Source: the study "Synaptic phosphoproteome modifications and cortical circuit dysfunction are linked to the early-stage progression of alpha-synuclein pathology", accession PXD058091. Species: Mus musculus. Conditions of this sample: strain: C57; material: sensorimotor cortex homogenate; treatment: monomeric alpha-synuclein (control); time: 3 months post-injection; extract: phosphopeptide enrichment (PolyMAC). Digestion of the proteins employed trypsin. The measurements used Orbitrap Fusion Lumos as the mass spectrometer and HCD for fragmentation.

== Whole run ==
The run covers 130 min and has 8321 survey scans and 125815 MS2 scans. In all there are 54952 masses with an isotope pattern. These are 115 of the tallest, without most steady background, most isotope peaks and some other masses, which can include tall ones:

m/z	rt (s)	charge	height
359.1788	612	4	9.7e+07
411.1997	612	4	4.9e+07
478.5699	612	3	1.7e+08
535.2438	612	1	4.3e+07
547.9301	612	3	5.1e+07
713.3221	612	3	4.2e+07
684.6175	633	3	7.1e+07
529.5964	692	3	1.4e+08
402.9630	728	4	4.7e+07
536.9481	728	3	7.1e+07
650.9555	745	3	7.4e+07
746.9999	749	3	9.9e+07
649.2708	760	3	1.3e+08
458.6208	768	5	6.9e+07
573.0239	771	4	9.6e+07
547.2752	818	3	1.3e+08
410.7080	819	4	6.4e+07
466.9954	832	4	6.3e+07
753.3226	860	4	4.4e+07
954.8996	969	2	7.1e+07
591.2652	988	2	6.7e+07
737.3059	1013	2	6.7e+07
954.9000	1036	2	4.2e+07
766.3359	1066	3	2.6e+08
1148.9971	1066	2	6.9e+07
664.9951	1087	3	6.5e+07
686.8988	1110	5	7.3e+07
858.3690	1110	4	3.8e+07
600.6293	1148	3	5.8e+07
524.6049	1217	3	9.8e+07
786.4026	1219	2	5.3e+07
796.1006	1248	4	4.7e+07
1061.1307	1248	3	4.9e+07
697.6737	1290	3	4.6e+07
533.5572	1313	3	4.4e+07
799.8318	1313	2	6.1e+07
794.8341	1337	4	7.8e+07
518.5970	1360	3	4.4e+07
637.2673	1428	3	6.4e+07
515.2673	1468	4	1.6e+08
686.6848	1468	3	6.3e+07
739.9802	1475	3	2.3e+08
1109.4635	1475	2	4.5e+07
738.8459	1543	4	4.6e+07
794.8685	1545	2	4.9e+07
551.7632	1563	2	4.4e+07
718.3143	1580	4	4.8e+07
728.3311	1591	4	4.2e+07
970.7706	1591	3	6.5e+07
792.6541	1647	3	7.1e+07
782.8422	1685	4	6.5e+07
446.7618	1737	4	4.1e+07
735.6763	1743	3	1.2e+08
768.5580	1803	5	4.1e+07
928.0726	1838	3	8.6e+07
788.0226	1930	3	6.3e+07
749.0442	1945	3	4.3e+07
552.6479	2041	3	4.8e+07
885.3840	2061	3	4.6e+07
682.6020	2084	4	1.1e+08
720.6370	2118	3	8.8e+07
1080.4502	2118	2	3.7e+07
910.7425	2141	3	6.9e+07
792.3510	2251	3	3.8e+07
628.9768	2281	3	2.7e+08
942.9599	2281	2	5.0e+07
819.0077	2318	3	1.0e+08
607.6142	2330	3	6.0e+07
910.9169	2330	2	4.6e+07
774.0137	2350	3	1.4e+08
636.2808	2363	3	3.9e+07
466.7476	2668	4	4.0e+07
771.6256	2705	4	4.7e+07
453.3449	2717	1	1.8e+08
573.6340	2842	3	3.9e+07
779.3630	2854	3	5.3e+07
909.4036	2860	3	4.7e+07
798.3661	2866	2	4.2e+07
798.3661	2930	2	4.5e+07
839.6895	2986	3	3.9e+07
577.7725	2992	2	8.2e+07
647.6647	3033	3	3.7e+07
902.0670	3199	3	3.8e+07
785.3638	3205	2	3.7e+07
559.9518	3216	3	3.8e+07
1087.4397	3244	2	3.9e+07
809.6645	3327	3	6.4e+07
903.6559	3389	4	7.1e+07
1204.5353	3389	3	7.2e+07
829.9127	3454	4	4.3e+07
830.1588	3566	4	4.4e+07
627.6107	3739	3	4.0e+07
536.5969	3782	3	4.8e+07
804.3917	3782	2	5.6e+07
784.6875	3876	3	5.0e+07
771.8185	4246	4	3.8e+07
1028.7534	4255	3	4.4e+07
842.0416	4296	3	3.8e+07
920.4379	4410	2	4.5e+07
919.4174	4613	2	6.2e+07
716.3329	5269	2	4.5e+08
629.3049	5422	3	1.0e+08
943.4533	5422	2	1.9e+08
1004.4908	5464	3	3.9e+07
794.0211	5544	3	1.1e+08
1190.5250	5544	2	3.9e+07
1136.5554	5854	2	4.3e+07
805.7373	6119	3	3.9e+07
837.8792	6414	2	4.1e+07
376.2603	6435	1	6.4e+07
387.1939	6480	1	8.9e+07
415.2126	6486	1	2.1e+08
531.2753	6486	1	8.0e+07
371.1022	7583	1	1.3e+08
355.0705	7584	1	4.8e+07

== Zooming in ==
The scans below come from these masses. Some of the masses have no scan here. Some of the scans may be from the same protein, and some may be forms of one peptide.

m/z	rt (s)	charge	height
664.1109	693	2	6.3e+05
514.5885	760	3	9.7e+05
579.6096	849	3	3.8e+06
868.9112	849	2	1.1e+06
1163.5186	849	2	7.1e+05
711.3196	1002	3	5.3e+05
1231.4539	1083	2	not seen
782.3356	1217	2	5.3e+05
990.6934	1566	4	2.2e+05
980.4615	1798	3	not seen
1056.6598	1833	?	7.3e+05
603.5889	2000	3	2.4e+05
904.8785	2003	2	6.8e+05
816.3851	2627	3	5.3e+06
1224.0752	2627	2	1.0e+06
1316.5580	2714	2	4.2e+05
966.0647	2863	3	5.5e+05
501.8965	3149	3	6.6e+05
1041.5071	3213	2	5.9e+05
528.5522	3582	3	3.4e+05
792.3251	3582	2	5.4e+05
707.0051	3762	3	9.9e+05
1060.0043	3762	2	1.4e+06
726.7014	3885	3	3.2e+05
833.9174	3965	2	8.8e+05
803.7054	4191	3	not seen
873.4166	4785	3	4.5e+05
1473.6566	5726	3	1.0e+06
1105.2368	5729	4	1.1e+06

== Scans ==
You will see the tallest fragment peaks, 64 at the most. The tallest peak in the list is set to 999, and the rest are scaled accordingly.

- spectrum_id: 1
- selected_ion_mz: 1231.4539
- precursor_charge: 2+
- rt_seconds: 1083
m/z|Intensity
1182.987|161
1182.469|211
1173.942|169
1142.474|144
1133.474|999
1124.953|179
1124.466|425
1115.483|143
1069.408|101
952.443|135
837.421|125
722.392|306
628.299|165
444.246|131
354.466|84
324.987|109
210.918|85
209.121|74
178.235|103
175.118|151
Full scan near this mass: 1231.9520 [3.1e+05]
Fragment matches: {"175.118": "y(1)", "722.392": "y(5)", "837.421": "y(6)", "952.443": "y(7)", "444.246": "b(4)", "628.299": "b(6)-H3PO4", "1182.469": "precursor-H3PO4++"}
Sequence: KSLDS[Phospho]DES[Phospho]EDEDDDYQQKR - 0.80 / KS[Phospho]LDSDES[Phospho]EDEDDDYQQKR - 0.10
The fragments leave the site open.
From: 28 kDa heat- and acid-stable phosphoprotein (Pdap1, Q3UHX2)

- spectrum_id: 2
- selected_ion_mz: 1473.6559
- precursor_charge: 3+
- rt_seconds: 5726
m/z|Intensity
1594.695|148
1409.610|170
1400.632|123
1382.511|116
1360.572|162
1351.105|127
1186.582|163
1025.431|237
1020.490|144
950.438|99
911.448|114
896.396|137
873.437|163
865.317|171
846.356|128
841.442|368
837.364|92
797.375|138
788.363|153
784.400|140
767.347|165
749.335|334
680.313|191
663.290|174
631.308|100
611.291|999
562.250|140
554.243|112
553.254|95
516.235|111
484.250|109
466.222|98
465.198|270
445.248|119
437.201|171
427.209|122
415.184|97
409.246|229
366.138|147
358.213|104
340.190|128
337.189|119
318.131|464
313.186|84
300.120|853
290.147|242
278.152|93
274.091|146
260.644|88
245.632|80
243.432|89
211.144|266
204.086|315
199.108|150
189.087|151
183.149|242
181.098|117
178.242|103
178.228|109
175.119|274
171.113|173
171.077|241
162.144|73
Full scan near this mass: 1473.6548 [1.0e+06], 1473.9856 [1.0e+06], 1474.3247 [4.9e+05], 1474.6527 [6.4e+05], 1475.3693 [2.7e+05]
Fragment matches: {"175.119": "y(1)", "290.147": "y(2)", "427.209": "y(3)", "611.291": "y(5)", "865.317": "y(7)", "846.356": "y(14)++", "189.087": "b(2)", "318.131": "b(3)", "465.198": "b(4)", "562.250": "b(5)", "663.290": "b(6)", "873.437": "b(8)", "1020.490": "b(9)", "680.313": "y(6)-H3PO4", "767.347": "y(7)-H3PO4", "896.396": "y(8)-H3PO4", "1025.431": "y(9)-H3PO4", "797.375": "y(14)-H3PO4++", "1360.572": "y(25)-H3PO4++", "171.077": "b(2)-H2O", "300.120": "b(3)-H2O", "437.201": "a(4)", "171.113": "int VA", "181.098": "int PT-H2O", "183.149": "int PL-CO", "199.108": "int PT", "211.144": "int PL", "340.190": "int PLE", "358.213": "int PLF", "409.246": "int PTPL", "445.248": "int PLFS"}
Sequence: TSEFPTPLFSGPLEPVAC[Carbamidomethyl]GSVISEGS[Phospho]PLTEQEESS[Phospho]PSHDR as its M+1 isotope - 0.40 / TSEFPTPLFSGPLEPVAC[Carbamidomethyl]GSVIS[Phospho]EGSPLTEQEESS[Phospho]PSHDR as its M+1 isotope - 0.20 / TSEFPTPLFSGPLEPVAC[Carbamidomethyl]GS[Phospho]VISEGSPLTEQEESS[Phospho]PSHDR as its M+1 isotope - 0.20 / TSEFPTPLFS[Phospho]GPLEPVAC[Carbamidomethyl]GSVISEGSPLTEQEESS[Phospho]PSHDR as its M+1 isotope - 0.10
The fragments leave the site open.
From: SRSF protein kinase 2 (Srpk2, O54781)

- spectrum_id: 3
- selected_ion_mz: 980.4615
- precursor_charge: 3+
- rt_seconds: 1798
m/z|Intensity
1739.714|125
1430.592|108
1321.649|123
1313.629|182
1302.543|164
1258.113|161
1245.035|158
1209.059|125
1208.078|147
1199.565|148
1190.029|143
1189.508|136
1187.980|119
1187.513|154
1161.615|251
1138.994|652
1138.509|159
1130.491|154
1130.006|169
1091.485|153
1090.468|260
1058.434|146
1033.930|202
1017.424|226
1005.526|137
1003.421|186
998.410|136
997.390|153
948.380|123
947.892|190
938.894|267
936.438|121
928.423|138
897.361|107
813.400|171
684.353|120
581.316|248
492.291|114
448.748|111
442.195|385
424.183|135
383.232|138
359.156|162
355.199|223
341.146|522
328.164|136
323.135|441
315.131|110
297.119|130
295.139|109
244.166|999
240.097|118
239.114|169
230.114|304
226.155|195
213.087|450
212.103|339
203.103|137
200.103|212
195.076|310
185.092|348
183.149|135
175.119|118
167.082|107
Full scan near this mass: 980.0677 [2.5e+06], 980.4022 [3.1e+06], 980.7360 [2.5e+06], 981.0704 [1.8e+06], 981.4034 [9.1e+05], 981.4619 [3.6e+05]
Fragment matches: {"175.119": "y(1)", "448.748": "y(7)++", "1161.615": "y(10)", "581.316": "y(10)++", "200.103": "b(2)", "328.164": "b(3)", "1208.078": "y(22)-H3PO4++", "1321.649": "y(24)-H3PO4++", "1130.491": "b(21)-H2O++"}
Sequence: AQQVAEQQSQQEQGGT[Phospho]PPAPHSPFRR - 0.40 / AQQVAEQQS[Phospho]QQEQGGTPPAPHSPFRR - 0.20
The fragments leave the site open.
From: Rho GTPase-activating protein 33 (Arhgap33, Q80YF9), if the peptide is right

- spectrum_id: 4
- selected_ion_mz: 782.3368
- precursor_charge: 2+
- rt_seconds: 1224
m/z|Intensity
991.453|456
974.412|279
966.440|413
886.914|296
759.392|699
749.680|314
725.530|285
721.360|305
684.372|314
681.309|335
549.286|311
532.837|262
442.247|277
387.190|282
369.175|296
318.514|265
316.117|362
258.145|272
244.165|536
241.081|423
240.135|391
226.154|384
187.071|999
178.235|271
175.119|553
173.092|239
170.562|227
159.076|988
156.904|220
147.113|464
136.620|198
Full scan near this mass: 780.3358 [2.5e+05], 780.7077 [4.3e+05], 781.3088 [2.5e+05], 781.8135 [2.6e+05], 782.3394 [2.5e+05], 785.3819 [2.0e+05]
Fragment matches: no ion series assigned
Sequence: no peptide assigned

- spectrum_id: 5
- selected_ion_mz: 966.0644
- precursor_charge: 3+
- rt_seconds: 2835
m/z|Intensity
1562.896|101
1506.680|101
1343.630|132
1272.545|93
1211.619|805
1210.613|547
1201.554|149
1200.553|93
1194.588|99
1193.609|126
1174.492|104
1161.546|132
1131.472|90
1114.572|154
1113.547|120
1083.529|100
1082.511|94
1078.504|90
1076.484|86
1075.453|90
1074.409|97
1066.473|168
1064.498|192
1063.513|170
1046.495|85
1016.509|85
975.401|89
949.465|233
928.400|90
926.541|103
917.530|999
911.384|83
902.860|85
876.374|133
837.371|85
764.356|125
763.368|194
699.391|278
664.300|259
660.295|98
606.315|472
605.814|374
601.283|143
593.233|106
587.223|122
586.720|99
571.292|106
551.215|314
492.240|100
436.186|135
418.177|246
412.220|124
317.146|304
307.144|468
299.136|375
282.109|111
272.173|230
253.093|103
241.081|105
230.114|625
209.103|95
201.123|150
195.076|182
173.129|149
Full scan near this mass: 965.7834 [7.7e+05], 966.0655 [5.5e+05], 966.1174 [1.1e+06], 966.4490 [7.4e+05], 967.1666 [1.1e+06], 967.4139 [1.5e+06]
Fragment matches: {"272.173": "y(2)", "660.295": "y(6)", "876.374": "y(8)", "586.720": "y(10)++", "601.283": "b(6)", "1131.472": "y(11)-H3PO4", "587.223": "y(10)++ isotope"}
Sequence: LPSSTDKEVVDT[Phospho]LSN[Deamidated]GS[Phospho]ETDGDDTPR - 0.20 / LPSSTDKEVVDTLS[Phospho]NGS[Phospho]ETDGDDTPR as its M+1 isotope - 0.10 / LPSSTDKEVVDT[Phospho]LSNGS[Phospho]ETDGDDTPR as its M+1 isotope - 0.05
From: Trafficking protein particle complex subunit 12 (Trappc12, Q8K2L8), if the peptide is right

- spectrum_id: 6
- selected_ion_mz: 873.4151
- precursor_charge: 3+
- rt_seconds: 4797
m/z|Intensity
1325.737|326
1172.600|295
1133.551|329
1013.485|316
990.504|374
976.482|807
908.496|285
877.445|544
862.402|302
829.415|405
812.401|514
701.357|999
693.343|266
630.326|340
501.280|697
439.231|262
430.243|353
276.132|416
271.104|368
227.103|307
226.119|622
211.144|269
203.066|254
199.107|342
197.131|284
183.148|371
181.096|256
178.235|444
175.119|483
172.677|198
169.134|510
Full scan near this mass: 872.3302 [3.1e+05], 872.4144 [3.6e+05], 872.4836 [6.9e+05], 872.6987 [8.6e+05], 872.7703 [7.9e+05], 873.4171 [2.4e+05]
Fragment matches: {"175.119": "y(1)", "430.243": "y(4)", "501.280": "y(5)", "630.326": "y(6)", "701.357": "y(7)", "829.415": "y(8)", "976.482": "y(9)", "1172.600": "y(11)", "877.445": "b(9)", "439.231": "b(9)++", "812.401": "y(8)-NH3", "862.402": "y(16)-H2O++", "271.104": "b(3)-H2O", "183.148": "int PL-CO", "203.066": "int SD", "211.144": "int PL", "276.132": "int FQ"}
Sequence: SNSAPLIHGLSDSS[Phospho]PVFQAEAPSAR - 0.50 / SNSAPLIHGLS[Phospho]DSSPVFQAEAPSAR - 0.15 / SNSAPLIHGLSDS[Phospho]SPVFQAEAPSAR - 0.15
The fragments leave the site open.
From: P2R1A-PPP2R2A-interacting phosphatase regulator 1 (Pabir1, Q9DB52)

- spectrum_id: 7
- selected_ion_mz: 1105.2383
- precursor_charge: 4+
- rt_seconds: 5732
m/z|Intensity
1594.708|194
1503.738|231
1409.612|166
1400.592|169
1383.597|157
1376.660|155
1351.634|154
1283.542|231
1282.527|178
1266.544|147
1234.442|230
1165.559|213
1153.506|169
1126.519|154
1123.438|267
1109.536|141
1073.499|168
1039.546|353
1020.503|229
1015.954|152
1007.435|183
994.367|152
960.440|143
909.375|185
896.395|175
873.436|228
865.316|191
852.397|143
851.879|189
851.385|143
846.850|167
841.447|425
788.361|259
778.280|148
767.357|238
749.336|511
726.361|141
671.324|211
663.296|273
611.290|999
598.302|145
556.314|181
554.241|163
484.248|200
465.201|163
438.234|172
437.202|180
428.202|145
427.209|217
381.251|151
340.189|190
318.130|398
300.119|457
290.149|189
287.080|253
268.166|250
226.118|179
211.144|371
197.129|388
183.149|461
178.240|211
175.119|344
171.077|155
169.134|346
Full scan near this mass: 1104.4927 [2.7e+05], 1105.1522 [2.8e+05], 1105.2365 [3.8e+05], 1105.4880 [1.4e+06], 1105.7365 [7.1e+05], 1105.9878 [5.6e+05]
Fragment matches: {"175.119": "y(1)", "290.149": "y(2)", "427.209": "y(3)", "611.290": "y(5)", "778.280": "y(6)", "865.316": "y(7)", "994.367": "y(8)", "318.130": "b(3)", "465.201": "b(4)", "663.296": "b(6)", "873.436": "b(8)", "1020.503": "b(9)", "1503.738": "b(14)", "767.357": "y(7)-H3PO4", "896.395": "y(8)-H3PO4", "1153.506": "y(10)-H3PO4", "1234.442": "y(10)-NH3", "1282.527": "y(11)-H3PO4", "1383.597": "y(12)-H3PO4", "909.375": "y(16)-H3PO4++", "171.077": "b(2)-H2O", "300.119": "b(3)-H2O", "437.202": "a(4)", "268.166": "int GPL", "340.189": "int PLE", "556.314": "int PTPLF"}
Sequence: TSEFPTPLFSGPLEPVAC[Carbamidomethyl]GSVISEGS[Phospho]PLTEQEESS[Phospho]PSHDR - 0.75 / TSEFPTPLFSGPLEPVAC[Carbamidomethyl]GSVISEGS[Phospho]PLTEQEES[Phospho]SPSHDR - 0.05
The fragments leave the site open.
From: SRSF protein kinase 2 (Srpk2, O54781), if the peptide is right

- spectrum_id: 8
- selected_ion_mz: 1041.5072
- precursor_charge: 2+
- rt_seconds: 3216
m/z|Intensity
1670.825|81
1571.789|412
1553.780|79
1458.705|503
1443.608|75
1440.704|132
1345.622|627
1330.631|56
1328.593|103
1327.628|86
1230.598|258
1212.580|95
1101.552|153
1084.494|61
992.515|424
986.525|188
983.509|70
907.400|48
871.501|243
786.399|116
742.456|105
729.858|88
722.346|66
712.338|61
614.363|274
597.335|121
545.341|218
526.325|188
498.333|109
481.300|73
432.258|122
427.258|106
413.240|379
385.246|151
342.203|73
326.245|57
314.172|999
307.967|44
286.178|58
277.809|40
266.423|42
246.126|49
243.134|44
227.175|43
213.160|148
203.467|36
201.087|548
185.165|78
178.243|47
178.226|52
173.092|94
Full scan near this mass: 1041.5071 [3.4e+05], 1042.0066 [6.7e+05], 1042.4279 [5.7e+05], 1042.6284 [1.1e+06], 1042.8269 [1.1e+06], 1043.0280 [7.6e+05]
Fragment matches: {"432.258": "y(3)", "545.341": "y(4)", "712.338": "y(5)", "1084.494": "y(8)", "1328.593": "y(10)", "1443.608": "y(11)", "201.087": "b(2)", "314.172": "b(3)", "413.240": "b(4)", "526.325": "b(5)", "614.363": "y(5)-H3PO4", "742.456": "y(6)-H3PO4", "871.501": "y(7)-H3PO4", "986.525": "y(8)-H3PO4", "1101.552": "y(9)-H3PO4", "1230.598": "y(10)-H3PO4", "1345.622": "y(11)-H3PO4", "1458.705": "y(12)-H3PO4", "729.858": "y(12)-H3PO4++", "1571.789": "y(13)-H3PO4", "786.399": "y(13)-H3PO4++", "173.092": "a(2)", "286.178": "a(3)", "385.246": "a(4)", "498.333": "a(5)", "992.515": "precursor-H3PO4++", "185.165": "int LV-CO", "213.160": "int LV", "227.175": "int LI", "243.134": "int EL", "326.245": "int LVL", "342.203": "int ELV"}
Sequence: AELVLIDEDDEKS[Phospho]LREK - 0.99
From: Isoform 7 of PALM2-AKAP2 fusion protein (Pakap, O54931-7)

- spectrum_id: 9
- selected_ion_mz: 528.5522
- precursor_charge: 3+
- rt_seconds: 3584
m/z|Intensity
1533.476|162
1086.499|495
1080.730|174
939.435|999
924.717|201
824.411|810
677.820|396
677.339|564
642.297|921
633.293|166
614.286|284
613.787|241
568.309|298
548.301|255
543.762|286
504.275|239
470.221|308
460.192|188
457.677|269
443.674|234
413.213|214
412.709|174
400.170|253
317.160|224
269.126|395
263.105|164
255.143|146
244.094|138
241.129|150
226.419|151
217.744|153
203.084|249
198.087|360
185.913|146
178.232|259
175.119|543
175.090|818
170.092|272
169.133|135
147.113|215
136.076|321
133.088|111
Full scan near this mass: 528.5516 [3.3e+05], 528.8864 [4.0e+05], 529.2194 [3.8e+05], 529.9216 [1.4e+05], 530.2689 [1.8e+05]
Fragment matches: {"175.119": "y(1)", "548.301": "y(4)", "677.339": "y(5)", "824.411": "y(6)", "412.709": "y(6)++", "939.435": "y(7)", "470.221": "y(7)++", "1086.499": "y(8)", "543.762": "y(8)++", "203.084": "b(2)", "613.787": "y(10)-H3PO4++", "642.297": "y(11)-H3PO4++", "677.820": "y(12)-H3PO4++", "400.170": "b(5)-H3PO4", "175.090": "a(2)", "244.094": "int EN", "614.286": "y(10)-H3PO4++ isotope"}
Sequence: MAGS[Phospho]AFDFENMKR - 0.99
From: Rab GDP dissociation inhibitor alpha (Gdi1, P50396)

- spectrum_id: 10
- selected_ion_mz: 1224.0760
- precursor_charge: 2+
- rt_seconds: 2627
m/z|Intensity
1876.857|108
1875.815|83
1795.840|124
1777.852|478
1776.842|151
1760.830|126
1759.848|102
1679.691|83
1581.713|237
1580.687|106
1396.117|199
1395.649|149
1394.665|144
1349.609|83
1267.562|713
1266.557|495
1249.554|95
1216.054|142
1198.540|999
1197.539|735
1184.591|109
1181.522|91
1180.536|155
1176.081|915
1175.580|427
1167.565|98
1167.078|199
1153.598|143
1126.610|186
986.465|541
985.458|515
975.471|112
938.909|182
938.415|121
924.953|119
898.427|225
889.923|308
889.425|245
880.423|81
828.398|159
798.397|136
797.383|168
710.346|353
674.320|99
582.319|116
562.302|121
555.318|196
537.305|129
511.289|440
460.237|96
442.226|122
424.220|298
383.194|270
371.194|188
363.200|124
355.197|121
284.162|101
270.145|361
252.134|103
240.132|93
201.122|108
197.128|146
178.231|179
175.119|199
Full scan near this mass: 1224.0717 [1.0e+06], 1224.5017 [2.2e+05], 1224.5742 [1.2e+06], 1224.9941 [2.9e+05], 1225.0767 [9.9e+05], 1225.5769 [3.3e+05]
Fragment matches: {"175.119": "y(1)", "363.200": "y(3)", "710.346": "y(6)", "797.383": "y(7)", "898.427": "y(8)", "985.458": "y(9)", "1197.539": "y(11)", "201.122": "b(2)", "880.423": "y(8)-H2O", "1266.557": "y(12)-H3PO4", "1394.665": "y(13)-H3PO4", "1776.842": "y(17)-H3PO4", "270.145": "b(3)-H2O", "555.318": "b(6)-H2O", "383.194": "int PVGE", "511.289": "int PVGEK", "986.465": "y(9) isotope", "1198.540": "y(11) isotope", "1267.562": "y(12)-H3PO4 isotope"}
Sequence: LSSLTAPVGEKS[Phospho]PDSTSPSYSTR - 0.99
From: Trafficking protein particle complex subunit 12 (Trappc12, Q8K2L8)

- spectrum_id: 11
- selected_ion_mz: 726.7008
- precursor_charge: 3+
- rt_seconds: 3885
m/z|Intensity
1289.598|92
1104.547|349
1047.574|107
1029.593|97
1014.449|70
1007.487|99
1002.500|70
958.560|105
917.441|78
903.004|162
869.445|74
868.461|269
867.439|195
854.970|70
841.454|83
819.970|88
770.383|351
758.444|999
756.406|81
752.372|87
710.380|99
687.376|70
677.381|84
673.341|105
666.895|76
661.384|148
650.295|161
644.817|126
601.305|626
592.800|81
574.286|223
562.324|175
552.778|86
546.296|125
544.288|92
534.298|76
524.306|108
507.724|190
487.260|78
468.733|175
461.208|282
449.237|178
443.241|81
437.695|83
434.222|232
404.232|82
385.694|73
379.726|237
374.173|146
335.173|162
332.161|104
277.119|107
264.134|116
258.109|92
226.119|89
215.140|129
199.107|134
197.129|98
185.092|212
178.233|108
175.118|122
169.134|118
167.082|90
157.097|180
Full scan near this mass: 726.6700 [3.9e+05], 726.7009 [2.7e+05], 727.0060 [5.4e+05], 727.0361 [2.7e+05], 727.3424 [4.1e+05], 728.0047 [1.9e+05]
Fragment matches: {"449.237": "y(5)", "562.324": "y(6)", "661.384": "y(7)", "758.444": "y(8)", "379.726": "y(8)++", "958.560": "y(10)", "1029.593": "y(11)", "819.970": "y(16)++", "1002.500": "y(19)++", "903.004": "y(18)-H3PO4++", "258.109": "b(3)-H2O", "1007.487": "b(20)-H2O++"}
Sequence: SSTPS[Phospho]PERQVASIPVLSGGTK - 0.80 / SST[Phospho]PSPERQVASIPVLSGGTK - 0.05
The fragments leave the site open.
From: Intermembrane lipid transfer protein VPS13C (Vps13c, Q8BX70)

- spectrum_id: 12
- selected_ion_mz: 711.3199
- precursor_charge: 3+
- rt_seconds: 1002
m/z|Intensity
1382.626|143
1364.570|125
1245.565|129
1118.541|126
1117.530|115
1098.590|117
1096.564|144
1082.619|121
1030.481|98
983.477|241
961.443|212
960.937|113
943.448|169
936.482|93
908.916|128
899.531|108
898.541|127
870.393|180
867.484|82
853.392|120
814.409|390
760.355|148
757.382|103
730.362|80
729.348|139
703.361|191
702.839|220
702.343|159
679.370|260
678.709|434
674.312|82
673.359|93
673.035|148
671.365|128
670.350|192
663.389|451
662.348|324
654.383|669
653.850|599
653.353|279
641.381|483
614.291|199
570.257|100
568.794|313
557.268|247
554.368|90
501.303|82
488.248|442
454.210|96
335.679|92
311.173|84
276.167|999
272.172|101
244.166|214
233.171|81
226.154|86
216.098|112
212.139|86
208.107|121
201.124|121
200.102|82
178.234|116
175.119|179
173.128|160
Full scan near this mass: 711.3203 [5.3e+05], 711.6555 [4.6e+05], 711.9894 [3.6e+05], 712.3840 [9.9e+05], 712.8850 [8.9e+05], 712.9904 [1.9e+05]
Fragment matches: {"175.119": "y(1)", "276.167": "y(2)", "488.248": "y(4)", "201.124": "b(2)", "557.268": "y(5)-H3PO4", "670.350": "y(6)-H3PO4", "335.679": "y(6)-H3PO4++", "757.382": "y(7)-H3PO4", "814.409": "y(8)-H3PO4", "943.448": "y(9)-H3PO4", "1030.481": "y(10)-H3PO4", "1117.530": "y(11)-H3PO4", "1245.565": "y(13)-H3PO4", "1382.626": "y(14)-H3PO4", "760.355": "y(15)-H3PO4++", "853.392": "y(17)-H3PO4++", "960.937": "y(19)-H3PO4++", "311.173": "b(3)-H2O", "674.312": "b(14)-NH3++", "730.362": "b(15)-H2O++", "173.128": "a(2)", "216.098": "int GAS", "961.443": "y(19)-H3PO4++ isotope", "1118.541": "y(11)-H3PO4 isotope"}
Sequence: LSQSVHHGASSEGSLS[Phospho]PDTR - 0.99
From: Actin-binding protein WASF3 (Wasf3, Q8VHI6)

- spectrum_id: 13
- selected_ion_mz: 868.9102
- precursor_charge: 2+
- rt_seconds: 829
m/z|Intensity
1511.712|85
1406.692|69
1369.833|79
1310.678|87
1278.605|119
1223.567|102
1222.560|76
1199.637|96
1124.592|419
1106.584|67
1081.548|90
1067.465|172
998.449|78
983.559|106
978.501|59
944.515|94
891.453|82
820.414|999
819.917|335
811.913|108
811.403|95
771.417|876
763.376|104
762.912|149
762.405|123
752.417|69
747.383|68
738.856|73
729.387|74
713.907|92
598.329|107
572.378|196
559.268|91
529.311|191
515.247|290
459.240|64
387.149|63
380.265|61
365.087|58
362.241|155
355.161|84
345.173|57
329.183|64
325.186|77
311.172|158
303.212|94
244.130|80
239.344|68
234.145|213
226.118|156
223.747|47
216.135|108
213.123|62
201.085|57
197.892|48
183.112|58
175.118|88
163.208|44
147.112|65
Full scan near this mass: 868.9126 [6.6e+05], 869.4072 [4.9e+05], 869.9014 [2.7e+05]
Fragment matches: {"147.112": "y(1)", "234.145": "y(2)", "362.241": "y(3)", "572.378": "y(5)", "329.183": "b(3)", "515.247": "b(5)", "998.449": "b(9)", "216.135": "y(2)-H2O", "1124.592": "y(10)-H3PO4", "183.112": "b(2)-NH3", "311.172": "b(3)-H2O", "1067.465": "b(10)-H3PO4", "819.917": "precursor-H3PO4++", "355.161": "int EPQ", "387.149": "int QEE"}
Sequence: KAEGEPQEES[Phospho]PLKSK - 0.99
From: Bcl-2-associated transcription factor 1 (Bclaf1, Q8K019)

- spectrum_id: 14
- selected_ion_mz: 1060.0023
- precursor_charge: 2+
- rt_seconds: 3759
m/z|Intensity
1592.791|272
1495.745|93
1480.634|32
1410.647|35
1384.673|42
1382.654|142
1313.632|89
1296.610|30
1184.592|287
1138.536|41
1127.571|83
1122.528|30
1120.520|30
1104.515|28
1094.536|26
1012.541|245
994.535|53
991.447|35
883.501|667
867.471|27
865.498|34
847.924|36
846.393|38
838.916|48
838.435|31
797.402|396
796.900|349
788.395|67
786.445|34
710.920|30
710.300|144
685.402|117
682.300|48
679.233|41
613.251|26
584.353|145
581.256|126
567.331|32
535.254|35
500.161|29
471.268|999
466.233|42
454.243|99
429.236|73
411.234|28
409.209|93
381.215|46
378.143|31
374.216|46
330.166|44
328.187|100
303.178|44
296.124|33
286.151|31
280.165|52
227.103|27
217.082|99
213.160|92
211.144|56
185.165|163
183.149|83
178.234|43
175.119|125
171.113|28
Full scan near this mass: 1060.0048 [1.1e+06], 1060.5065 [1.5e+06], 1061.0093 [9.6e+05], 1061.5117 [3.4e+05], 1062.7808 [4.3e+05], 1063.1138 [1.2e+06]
Fragment matches: {"175.119": "y(1)", "303.178": "y(2)", "374.216": "y(3)", "471.268": "y(4)", "584.353": "y(5)", "685.402": "y(6)", "786.445": "y(7)", "883.501": "y(8)", "1012.541": "y(9)", "1127.571": "y(10)", "1184.592": "y(11)", "1313.632": "y(12)", "1480.634": "y(13)", "213.160": "b(2)", "328.187": "b(3)", "429.236": "b(4)", "286.151": "y(2)-NH3", "454.243": "y(4)-NH3", "567.331": "y(5)-NH3", "865.498": "y(8)-H2O", "994.535": "y(9)-H2O", "1296.610": "y(12)-NH3", "1382.654": "y(13)-H3PO4", "1495.745": "y(14)-H3PO4", "1592.791": "y(15)-H3PO4", "796.900": "y(15)-H3PO4++", "1138.536": "b(11)-H3PO4", "185.165": "a(2)", "183.149": "int PL-CO", "211.144": "int PL", "217.082": "int DT", "227.103": "int EP", "330.166": "int LDT", "378.143": "int PLS[Phospho]", "679.233": "int PLS[Phospho]EGD", "797.402": "y(15)-H3PO4++ isotope"}
Sequence: VLDTPLS[Phospho]EGDEPTTLPAQR - 0.99
From: Spectrin beta chain (Sptb, Q3UGX2)

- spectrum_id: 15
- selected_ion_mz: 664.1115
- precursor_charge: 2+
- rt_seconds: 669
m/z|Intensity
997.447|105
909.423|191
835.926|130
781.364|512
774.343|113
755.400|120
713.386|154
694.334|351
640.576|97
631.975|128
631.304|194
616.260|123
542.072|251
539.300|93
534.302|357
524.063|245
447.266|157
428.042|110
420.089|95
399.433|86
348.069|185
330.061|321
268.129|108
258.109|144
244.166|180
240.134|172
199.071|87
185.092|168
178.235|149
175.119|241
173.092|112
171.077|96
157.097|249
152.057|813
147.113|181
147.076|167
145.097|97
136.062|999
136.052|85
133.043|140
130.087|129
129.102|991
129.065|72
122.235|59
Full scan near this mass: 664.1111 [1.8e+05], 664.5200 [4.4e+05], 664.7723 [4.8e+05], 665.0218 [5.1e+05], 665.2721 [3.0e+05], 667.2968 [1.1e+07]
Fragment matches: no ion series assigned
Sequence: unidentified

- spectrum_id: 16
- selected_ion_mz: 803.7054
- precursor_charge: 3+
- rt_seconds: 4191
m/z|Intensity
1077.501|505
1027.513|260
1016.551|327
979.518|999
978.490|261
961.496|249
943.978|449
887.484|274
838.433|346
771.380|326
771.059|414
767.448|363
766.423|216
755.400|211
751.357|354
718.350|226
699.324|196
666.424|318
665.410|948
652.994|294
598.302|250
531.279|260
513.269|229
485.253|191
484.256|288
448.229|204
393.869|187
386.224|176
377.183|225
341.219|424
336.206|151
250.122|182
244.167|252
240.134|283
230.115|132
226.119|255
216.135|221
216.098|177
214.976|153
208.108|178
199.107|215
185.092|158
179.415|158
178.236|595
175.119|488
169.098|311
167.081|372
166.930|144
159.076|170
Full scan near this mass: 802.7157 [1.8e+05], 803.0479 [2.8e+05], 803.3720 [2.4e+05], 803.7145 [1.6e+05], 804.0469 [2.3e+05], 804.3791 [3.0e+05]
Fragment matches: no ion series assigned
Sequence: unknown

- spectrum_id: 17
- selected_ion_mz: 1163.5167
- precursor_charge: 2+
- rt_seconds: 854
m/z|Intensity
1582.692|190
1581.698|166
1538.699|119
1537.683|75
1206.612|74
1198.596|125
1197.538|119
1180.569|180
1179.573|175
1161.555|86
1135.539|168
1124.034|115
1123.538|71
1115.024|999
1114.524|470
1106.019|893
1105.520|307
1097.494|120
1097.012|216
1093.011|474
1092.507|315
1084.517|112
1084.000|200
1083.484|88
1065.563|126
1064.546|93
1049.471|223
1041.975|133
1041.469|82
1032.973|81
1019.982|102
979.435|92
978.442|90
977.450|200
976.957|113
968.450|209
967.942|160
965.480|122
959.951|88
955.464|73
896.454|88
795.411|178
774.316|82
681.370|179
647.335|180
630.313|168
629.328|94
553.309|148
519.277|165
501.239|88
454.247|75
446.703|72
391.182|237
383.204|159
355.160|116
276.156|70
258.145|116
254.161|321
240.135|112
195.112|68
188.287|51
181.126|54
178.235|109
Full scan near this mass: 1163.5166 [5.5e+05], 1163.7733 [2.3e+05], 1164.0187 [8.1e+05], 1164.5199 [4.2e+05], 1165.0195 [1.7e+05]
Fragment matches: {"276.156": "y(2)", "391.182": "y(3)", "519.277": "y(4)", "647.335": "y(5)", "978.442": "y(8)", "1049.471": "y(9)", "254.161": "b(2)", "383.204": "b(3)", "454.247": "b(4)", "553.309": "b(5)", "681.370": "b(6)", "795.411": "b(7)", "896.454": "b(8)", "258.145": "y(2)-H2O", "629.328": "y(5)-H2O", "630.313": "y(5)-NH3", "965.480": "b(9)-H3PO4", "1064.546": "b(10)-H3PO4", "1179.573": "b(11)-H3PO4", "774.316": "b(14)-NH3++", "1581.698": "b(15)-H3PO4", "976.957": "b(18)-H3PO4++", "1041.469": "b(19)-H3PO4++", "1114.524": "precursor-H3PO4++", "977.450": "b(18)-H3PO4++ isotope", "1041.975": "b(19)-H3PO4++ isotope", "1115.024": "precursor-H3PO4++ isotope", "1180.569": "b(11)-H3PO4 isotope", "1582.692": "b(15)-H3PO4 isotope"}
Sequence: RPEAVQNTS[Phospho]VDASEDQKDEK - 0.95
From: cGMP-dependent 3',5'-cyclic phosphodiesterase (Pde2a, Q922S4)

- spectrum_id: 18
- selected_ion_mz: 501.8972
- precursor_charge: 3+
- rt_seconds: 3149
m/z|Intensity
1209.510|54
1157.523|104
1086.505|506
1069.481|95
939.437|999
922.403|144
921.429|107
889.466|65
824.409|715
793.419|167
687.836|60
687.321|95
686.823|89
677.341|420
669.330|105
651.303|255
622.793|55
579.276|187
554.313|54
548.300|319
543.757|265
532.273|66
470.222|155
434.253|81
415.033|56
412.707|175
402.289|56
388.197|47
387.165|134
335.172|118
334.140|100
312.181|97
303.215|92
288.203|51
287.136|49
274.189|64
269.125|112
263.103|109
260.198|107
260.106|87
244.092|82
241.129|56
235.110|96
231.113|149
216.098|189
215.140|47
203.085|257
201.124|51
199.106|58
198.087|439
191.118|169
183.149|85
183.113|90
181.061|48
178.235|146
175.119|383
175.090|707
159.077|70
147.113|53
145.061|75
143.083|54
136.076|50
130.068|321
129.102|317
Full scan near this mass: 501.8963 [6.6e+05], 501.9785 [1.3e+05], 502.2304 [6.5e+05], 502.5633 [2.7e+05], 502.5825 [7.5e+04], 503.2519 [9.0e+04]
Relative to scan 9, the neutral mass is about 79.96 Da lighter. Recurring here: that scan's y(4), y(5), y(6), y(6)++, y(7), y(7)++, y(8) and y(8)++.
Fragment matches: {"175.119": "y(1)", "303.215": "y(2)", "434.253": "y(3)", "548.300": "y(4)", "677.341": "y(5)", "824.409": "y(6)", "412.707": "y(6)++", "939.437": "y(7)", "470.222": "y(7)++", "1086.505": "y(8)", "543.757": "y(8)++", "579.276": "y(9)++", "622.793": "y(10)++", "651.303": "y(11)++", "686.823": "y(12)++", "203.085": "b(2)", "260.106": "b(3)", "921.429": "y(7)-H2O", "922.403": "y(7)-NH3", "1069.481": "y(8)-NH3", "175.090": "a(2)", "145.061": "int GS", "159.077": "int SA", "198.087": "int AGS-H2O", "216.098": "int AGS", "235.110": "int FD-CO", "244.092": "int EN", "263.103": "int FD", "287.136": "int AGSA", "334.140": "int AFD", "687.321": "y(12)++ isotope"}
Sequence: MAGSAFDFENMKR - 0.99
From: Rab GDP dissociation inhibitor alpha (Gdi1, P50396)

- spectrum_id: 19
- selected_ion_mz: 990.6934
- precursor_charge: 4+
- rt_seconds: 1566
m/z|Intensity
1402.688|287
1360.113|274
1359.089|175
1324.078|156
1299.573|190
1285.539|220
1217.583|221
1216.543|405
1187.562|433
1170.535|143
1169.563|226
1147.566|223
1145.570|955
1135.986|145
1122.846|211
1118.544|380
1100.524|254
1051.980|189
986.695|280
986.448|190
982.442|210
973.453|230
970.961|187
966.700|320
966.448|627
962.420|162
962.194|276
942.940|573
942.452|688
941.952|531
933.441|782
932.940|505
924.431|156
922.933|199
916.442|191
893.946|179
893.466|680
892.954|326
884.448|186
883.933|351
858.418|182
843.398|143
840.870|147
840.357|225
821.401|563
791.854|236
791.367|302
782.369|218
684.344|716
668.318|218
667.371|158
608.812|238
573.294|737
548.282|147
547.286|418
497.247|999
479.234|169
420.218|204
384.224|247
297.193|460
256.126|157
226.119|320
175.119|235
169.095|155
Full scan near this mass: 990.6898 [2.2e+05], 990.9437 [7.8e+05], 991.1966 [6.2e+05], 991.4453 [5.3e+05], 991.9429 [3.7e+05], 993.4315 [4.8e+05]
Fragment matches: {"175.119": "y(1)", "547.286": "y(5)", "684.344": "y(6)", "821.401": "y(7)", "1145.570": "y(10)", "573.294": "y(10)++", "608.812": "y(11)++", "1402.688": "y(13)", "843.398": "y(16)-H2O++", "497.247": "b(4)-H3PO4", "668.318": "b(11)-H3PO4++", "962.420": "b(16)-H2O++", "1359.089": "b(25)-H3PO4++"}
Sequence: ERQT[Phospho]PERPTEEPGPQEEEGETAGEAPQVHHAATER - 0.85
From: Spectrin beta chain (Sptb, Q3UGX2)

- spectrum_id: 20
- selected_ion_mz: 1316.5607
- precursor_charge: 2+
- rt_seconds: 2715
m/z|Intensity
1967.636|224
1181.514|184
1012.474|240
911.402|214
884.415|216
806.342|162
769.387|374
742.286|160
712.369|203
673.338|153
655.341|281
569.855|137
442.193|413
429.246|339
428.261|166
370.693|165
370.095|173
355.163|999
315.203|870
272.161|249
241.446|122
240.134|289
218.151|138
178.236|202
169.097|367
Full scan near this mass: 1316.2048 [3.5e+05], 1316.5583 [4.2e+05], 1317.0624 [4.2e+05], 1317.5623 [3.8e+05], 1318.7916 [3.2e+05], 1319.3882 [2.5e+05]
Fragment matches: {"218.151": "y(2)", "315.203": "y(3)", "429.246": "y(4)", "655.341": "y(6)", "712.369": "y(7)", "769.387": "y(8)", "884.415": "y(9)", "1012.474": "y(10)", "272.161": "b(3)", "911.402": "y(18)-H3PO4++", "169.097": "int PA", "240.134": "int PAA", "355.163": "int PAAD", "442.193": "int PAADS"}
Sequence: SALPAADSPGNLEDS[Phospho]DQDGGPENPAK - 0.75 / SALPAADS[Phospho]PGNLEDSDQDGGPENPAK - 0.10
The fragments leave the site open.
From: Paraneoplastic antigen-like protein 8A (Pnma8a, Q80VM8)

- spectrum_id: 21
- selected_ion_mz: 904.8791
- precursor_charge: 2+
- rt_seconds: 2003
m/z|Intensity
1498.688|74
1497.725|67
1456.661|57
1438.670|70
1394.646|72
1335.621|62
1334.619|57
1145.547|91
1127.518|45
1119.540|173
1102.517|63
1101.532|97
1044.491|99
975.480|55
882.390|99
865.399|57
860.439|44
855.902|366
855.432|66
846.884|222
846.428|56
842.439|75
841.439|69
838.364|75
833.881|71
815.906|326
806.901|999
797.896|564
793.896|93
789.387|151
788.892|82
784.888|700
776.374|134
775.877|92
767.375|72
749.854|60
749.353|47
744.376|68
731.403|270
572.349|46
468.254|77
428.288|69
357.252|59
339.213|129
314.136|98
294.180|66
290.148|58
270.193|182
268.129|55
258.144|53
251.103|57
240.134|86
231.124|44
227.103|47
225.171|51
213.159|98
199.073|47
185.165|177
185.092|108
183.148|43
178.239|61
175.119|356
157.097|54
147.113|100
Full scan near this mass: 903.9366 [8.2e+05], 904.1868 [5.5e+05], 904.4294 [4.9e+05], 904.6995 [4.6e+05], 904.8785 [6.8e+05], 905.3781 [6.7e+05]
Fragment matches: {"175.119": "y(1)", "290.148": "y(2)", "731.403": "y(6)", "846.428": "y(7)", "975.480": "y(8)", "270.193": "b(2)", "1044.491": "y(9)-H3PO4", "1145.547": "y(10)-H3PO4", "339.213": "b(3)-H3PO4", "468.254": "b(4)-H3PO4", "855.902": "precursor-H3PO4++"}
Sequence: RIS[Phospho]ETS[Phospho]EDQTLVDR - 0.85 / RIS[Phospho]ET[Phospho]SEDQTLVDR - 0.10
The fragments leave the site open.
From: Histamine H1 receptor (Hrh1, P70174)

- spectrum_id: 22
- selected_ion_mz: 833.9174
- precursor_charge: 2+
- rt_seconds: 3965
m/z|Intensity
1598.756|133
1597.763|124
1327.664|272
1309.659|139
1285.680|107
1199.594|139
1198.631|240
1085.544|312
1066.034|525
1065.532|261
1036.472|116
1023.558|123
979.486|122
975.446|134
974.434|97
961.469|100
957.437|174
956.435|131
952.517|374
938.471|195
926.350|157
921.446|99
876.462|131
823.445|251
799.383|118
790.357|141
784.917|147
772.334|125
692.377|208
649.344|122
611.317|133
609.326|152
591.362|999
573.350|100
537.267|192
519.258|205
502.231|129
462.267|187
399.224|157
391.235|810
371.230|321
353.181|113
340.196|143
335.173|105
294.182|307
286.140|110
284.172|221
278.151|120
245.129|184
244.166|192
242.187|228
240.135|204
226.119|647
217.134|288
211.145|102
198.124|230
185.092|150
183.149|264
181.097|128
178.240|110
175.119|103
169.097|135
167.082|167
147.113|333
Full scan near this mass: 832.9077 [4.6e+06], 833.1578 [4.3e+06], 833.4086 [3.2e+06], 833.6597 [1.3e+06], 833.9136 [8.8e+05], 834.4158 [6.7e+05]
Fragment matches: {"147.113": "y(1)", "284.172": "y(2)", "591.362": "y(5)", "242.187": "b(2)", "371.230": "b(3)", "823.445": "y(7)-H3PO4", "938.471": "y(8)-H3PO4", "1085.544": "y(9)-H3PO4", "1198.631": "y(10)-H3PO4", "1327.664": "y(11)-H3PO4", "1285.680": "b(11)-H3PO4"}
Sequence: LKELFDYS[Phospho]PPLHK - 0.99
From: Bcl-2-associated transcription factor 1 (Bclaf1, Q8K019)

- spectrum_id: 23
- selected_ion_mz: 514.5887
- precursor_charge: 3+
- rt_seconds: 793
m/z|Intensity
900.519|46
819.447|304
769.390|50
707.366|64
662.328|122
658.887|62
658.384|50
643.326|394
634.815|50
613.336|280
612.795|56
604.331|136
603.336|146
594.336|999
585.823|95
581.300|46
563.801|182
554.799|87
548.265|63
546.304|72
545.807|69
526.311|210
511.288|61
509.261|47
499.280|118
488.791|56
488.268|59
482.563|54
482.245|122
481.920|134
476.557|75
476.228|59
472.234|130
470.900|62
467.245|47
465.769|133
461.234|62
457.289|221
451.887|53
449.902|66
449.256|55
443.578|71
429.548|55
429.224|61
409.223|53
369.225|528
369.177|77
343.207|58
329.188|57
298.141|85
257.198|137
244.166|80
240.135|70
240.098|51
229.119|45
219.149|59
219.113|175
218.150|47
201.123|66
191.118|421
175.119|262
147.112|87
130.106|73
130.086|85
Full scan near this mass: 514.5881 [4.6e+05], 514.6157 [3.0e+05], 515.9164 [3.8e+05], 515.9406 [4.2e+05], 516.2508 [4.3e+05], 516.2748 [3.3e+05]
Fragment matches: {"175.119": "y(1)", "457.289": "y(4)", "548.265": "y(9)++", "612.795": "y(10)++", "662.328": "y(11)++", "219.113": "b(2)", "343.207": "y(3)-NH3", "526.311": "y(5)-H3PO4", "499.280": "y(9)-H3PO4++", "563.801": "y(10)-H3PO4++", "613.336": "y(11)-H3PO4++", "191.118": "a(2)", "481.920": "precursor-H3PO4+++"}
Sequence: AFVESQQKS[Phospho]PGKR - 0.98
From: Microtubule-actin cross-linking factor 1, isoforms 1/2/3/4 (Macf1, Q9QXZ0)

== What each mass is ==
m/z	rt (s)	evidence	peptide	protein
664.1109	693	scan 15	no label	-
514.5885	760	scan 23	AFVESQQKS[Phospho]PGKR	Macf1
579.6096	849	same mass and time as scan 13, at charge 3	KAEGEPQEES[Phospho]PLKSK	Bclaf1
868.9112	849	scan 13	KAEGEPQEES[Phospho]PLKSK	Bclaf1
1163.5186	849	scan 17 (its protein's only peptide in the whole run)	RPEAVQNTS[Phospho]VDASEDQKDEK	Pde2a (rests on one peptide)
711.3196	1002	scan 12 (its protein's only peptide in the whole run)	LSQSVHHGASSEGSLS[Phospho]PDTR	Wasf3 (rests on one peptide)
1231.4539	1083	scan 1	KSLDS[Phospho]DES[Phospho]EDEDDDYQQKR (site uncertain)	Pdap1
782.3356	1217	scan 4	no label	-
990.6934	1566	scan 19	ERQT[Phospho]PERPTEEPGPQEEEGETAGEAPQVHHAATER	Sptb
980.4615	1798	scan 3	AQQVAEQQSQQEQGGT[Phospho]PPAPHSPFRR (only a guess)	Arhgap33, if the peptide is right
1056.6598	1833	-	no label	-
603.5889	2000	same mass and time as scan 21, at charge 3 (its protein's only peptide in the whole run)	RIS[Phospho]ETS[Phospho]EDQTLVDR (site uncertain)	Hrh1 (rests on one peptide)
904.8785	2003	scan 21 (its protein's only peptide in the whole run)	RIS[Phospho]ETS[Phospho]EDQTLVDR (site uncertain)	Hrh1 (rests on one peptide)
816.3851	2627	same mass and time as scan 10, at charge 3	LSSLTAPVGEKS[Phospho]PDSTSPSYSTR	Trappc12
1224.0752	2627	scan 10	LSSLTAPVGEKS[Phospho]PDSTSPSYSTR	Trappc12
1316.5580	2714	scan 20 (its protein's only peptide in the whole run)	SALPAADSPGNLEDS[Phospho]DQDGGPENPAK (site uncertain)	Pnma8a (rests on one peptide)
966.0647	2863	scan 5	LPSSTDKEVVDT[Phospho]LSN[Deamidated]GS[Phospho]ETDGDDTPR (only a guess)	Trappc12, if the peptide is right
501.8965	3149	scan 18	MAGSAFDFENMKR	Gdi1
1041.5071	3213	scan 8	AELVLIDEDDEKS[Phospho]LREK	Pakap
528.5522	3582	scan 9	MAGS[Phospho]AFDFENMKR	Gdi1
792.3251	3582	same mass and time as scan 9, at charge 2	MAGS[Phospho]AFDFENMKR	Gdi1
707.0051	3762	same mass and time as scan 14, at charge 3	VLDTPLS[Phospho]EGDEPTTLPAQR	Sptb
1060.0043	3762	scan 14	VLDTPLS[Phospho]EGDEPTTLPAQR	Sptb
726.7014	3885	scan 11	SSTPS[Phospho]PERQVASIPVLSGGTK (site uncertain)	Vps13c
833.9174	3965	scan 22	LKELFDYS[Phospho]PPLHK	Bclaf1
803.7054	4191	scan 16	no label	-
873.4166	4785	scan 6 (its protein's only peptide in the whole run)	SNSAPLIHGLSDSS[Phospho]PVFQAEAPSAR (site uncertain)	Pabir1 (rests on one peptide)
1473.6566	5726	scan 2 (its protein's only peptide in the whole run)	TSEFPTPLFSGPLEPVAC[Carbamidomethyl]GSVISEGS[Phospho]PLTEQEESS[Phospho]PSHDR as its M+1 isotope (site uncertain)	Srpk2 (rests on one peptide)
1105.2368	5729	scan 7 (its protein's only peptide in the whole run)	TSEFPTPLFSGPLEPVAC[Carbamidomethyl]GSVISEGS[Phospho]PLTEQEESS[Phospho]PSHDR (uncertain)	Srpk2, if the peptide is right (rests on one peptide)

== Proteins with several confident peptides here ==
- Scans 13 and 22: 2 peptides of Bcl-2-associated transcription factor 1 (Bclaf1, Q8K019). These scans cover residues 168-182 and 503-515 of its 919 residues.
- Scans 14 and 19: 2 peptides of Spectrin beta chain (Sptb, Q3UGX2). These scans cover residues 2078-2112 and 2156-2174 of its 2329 residues.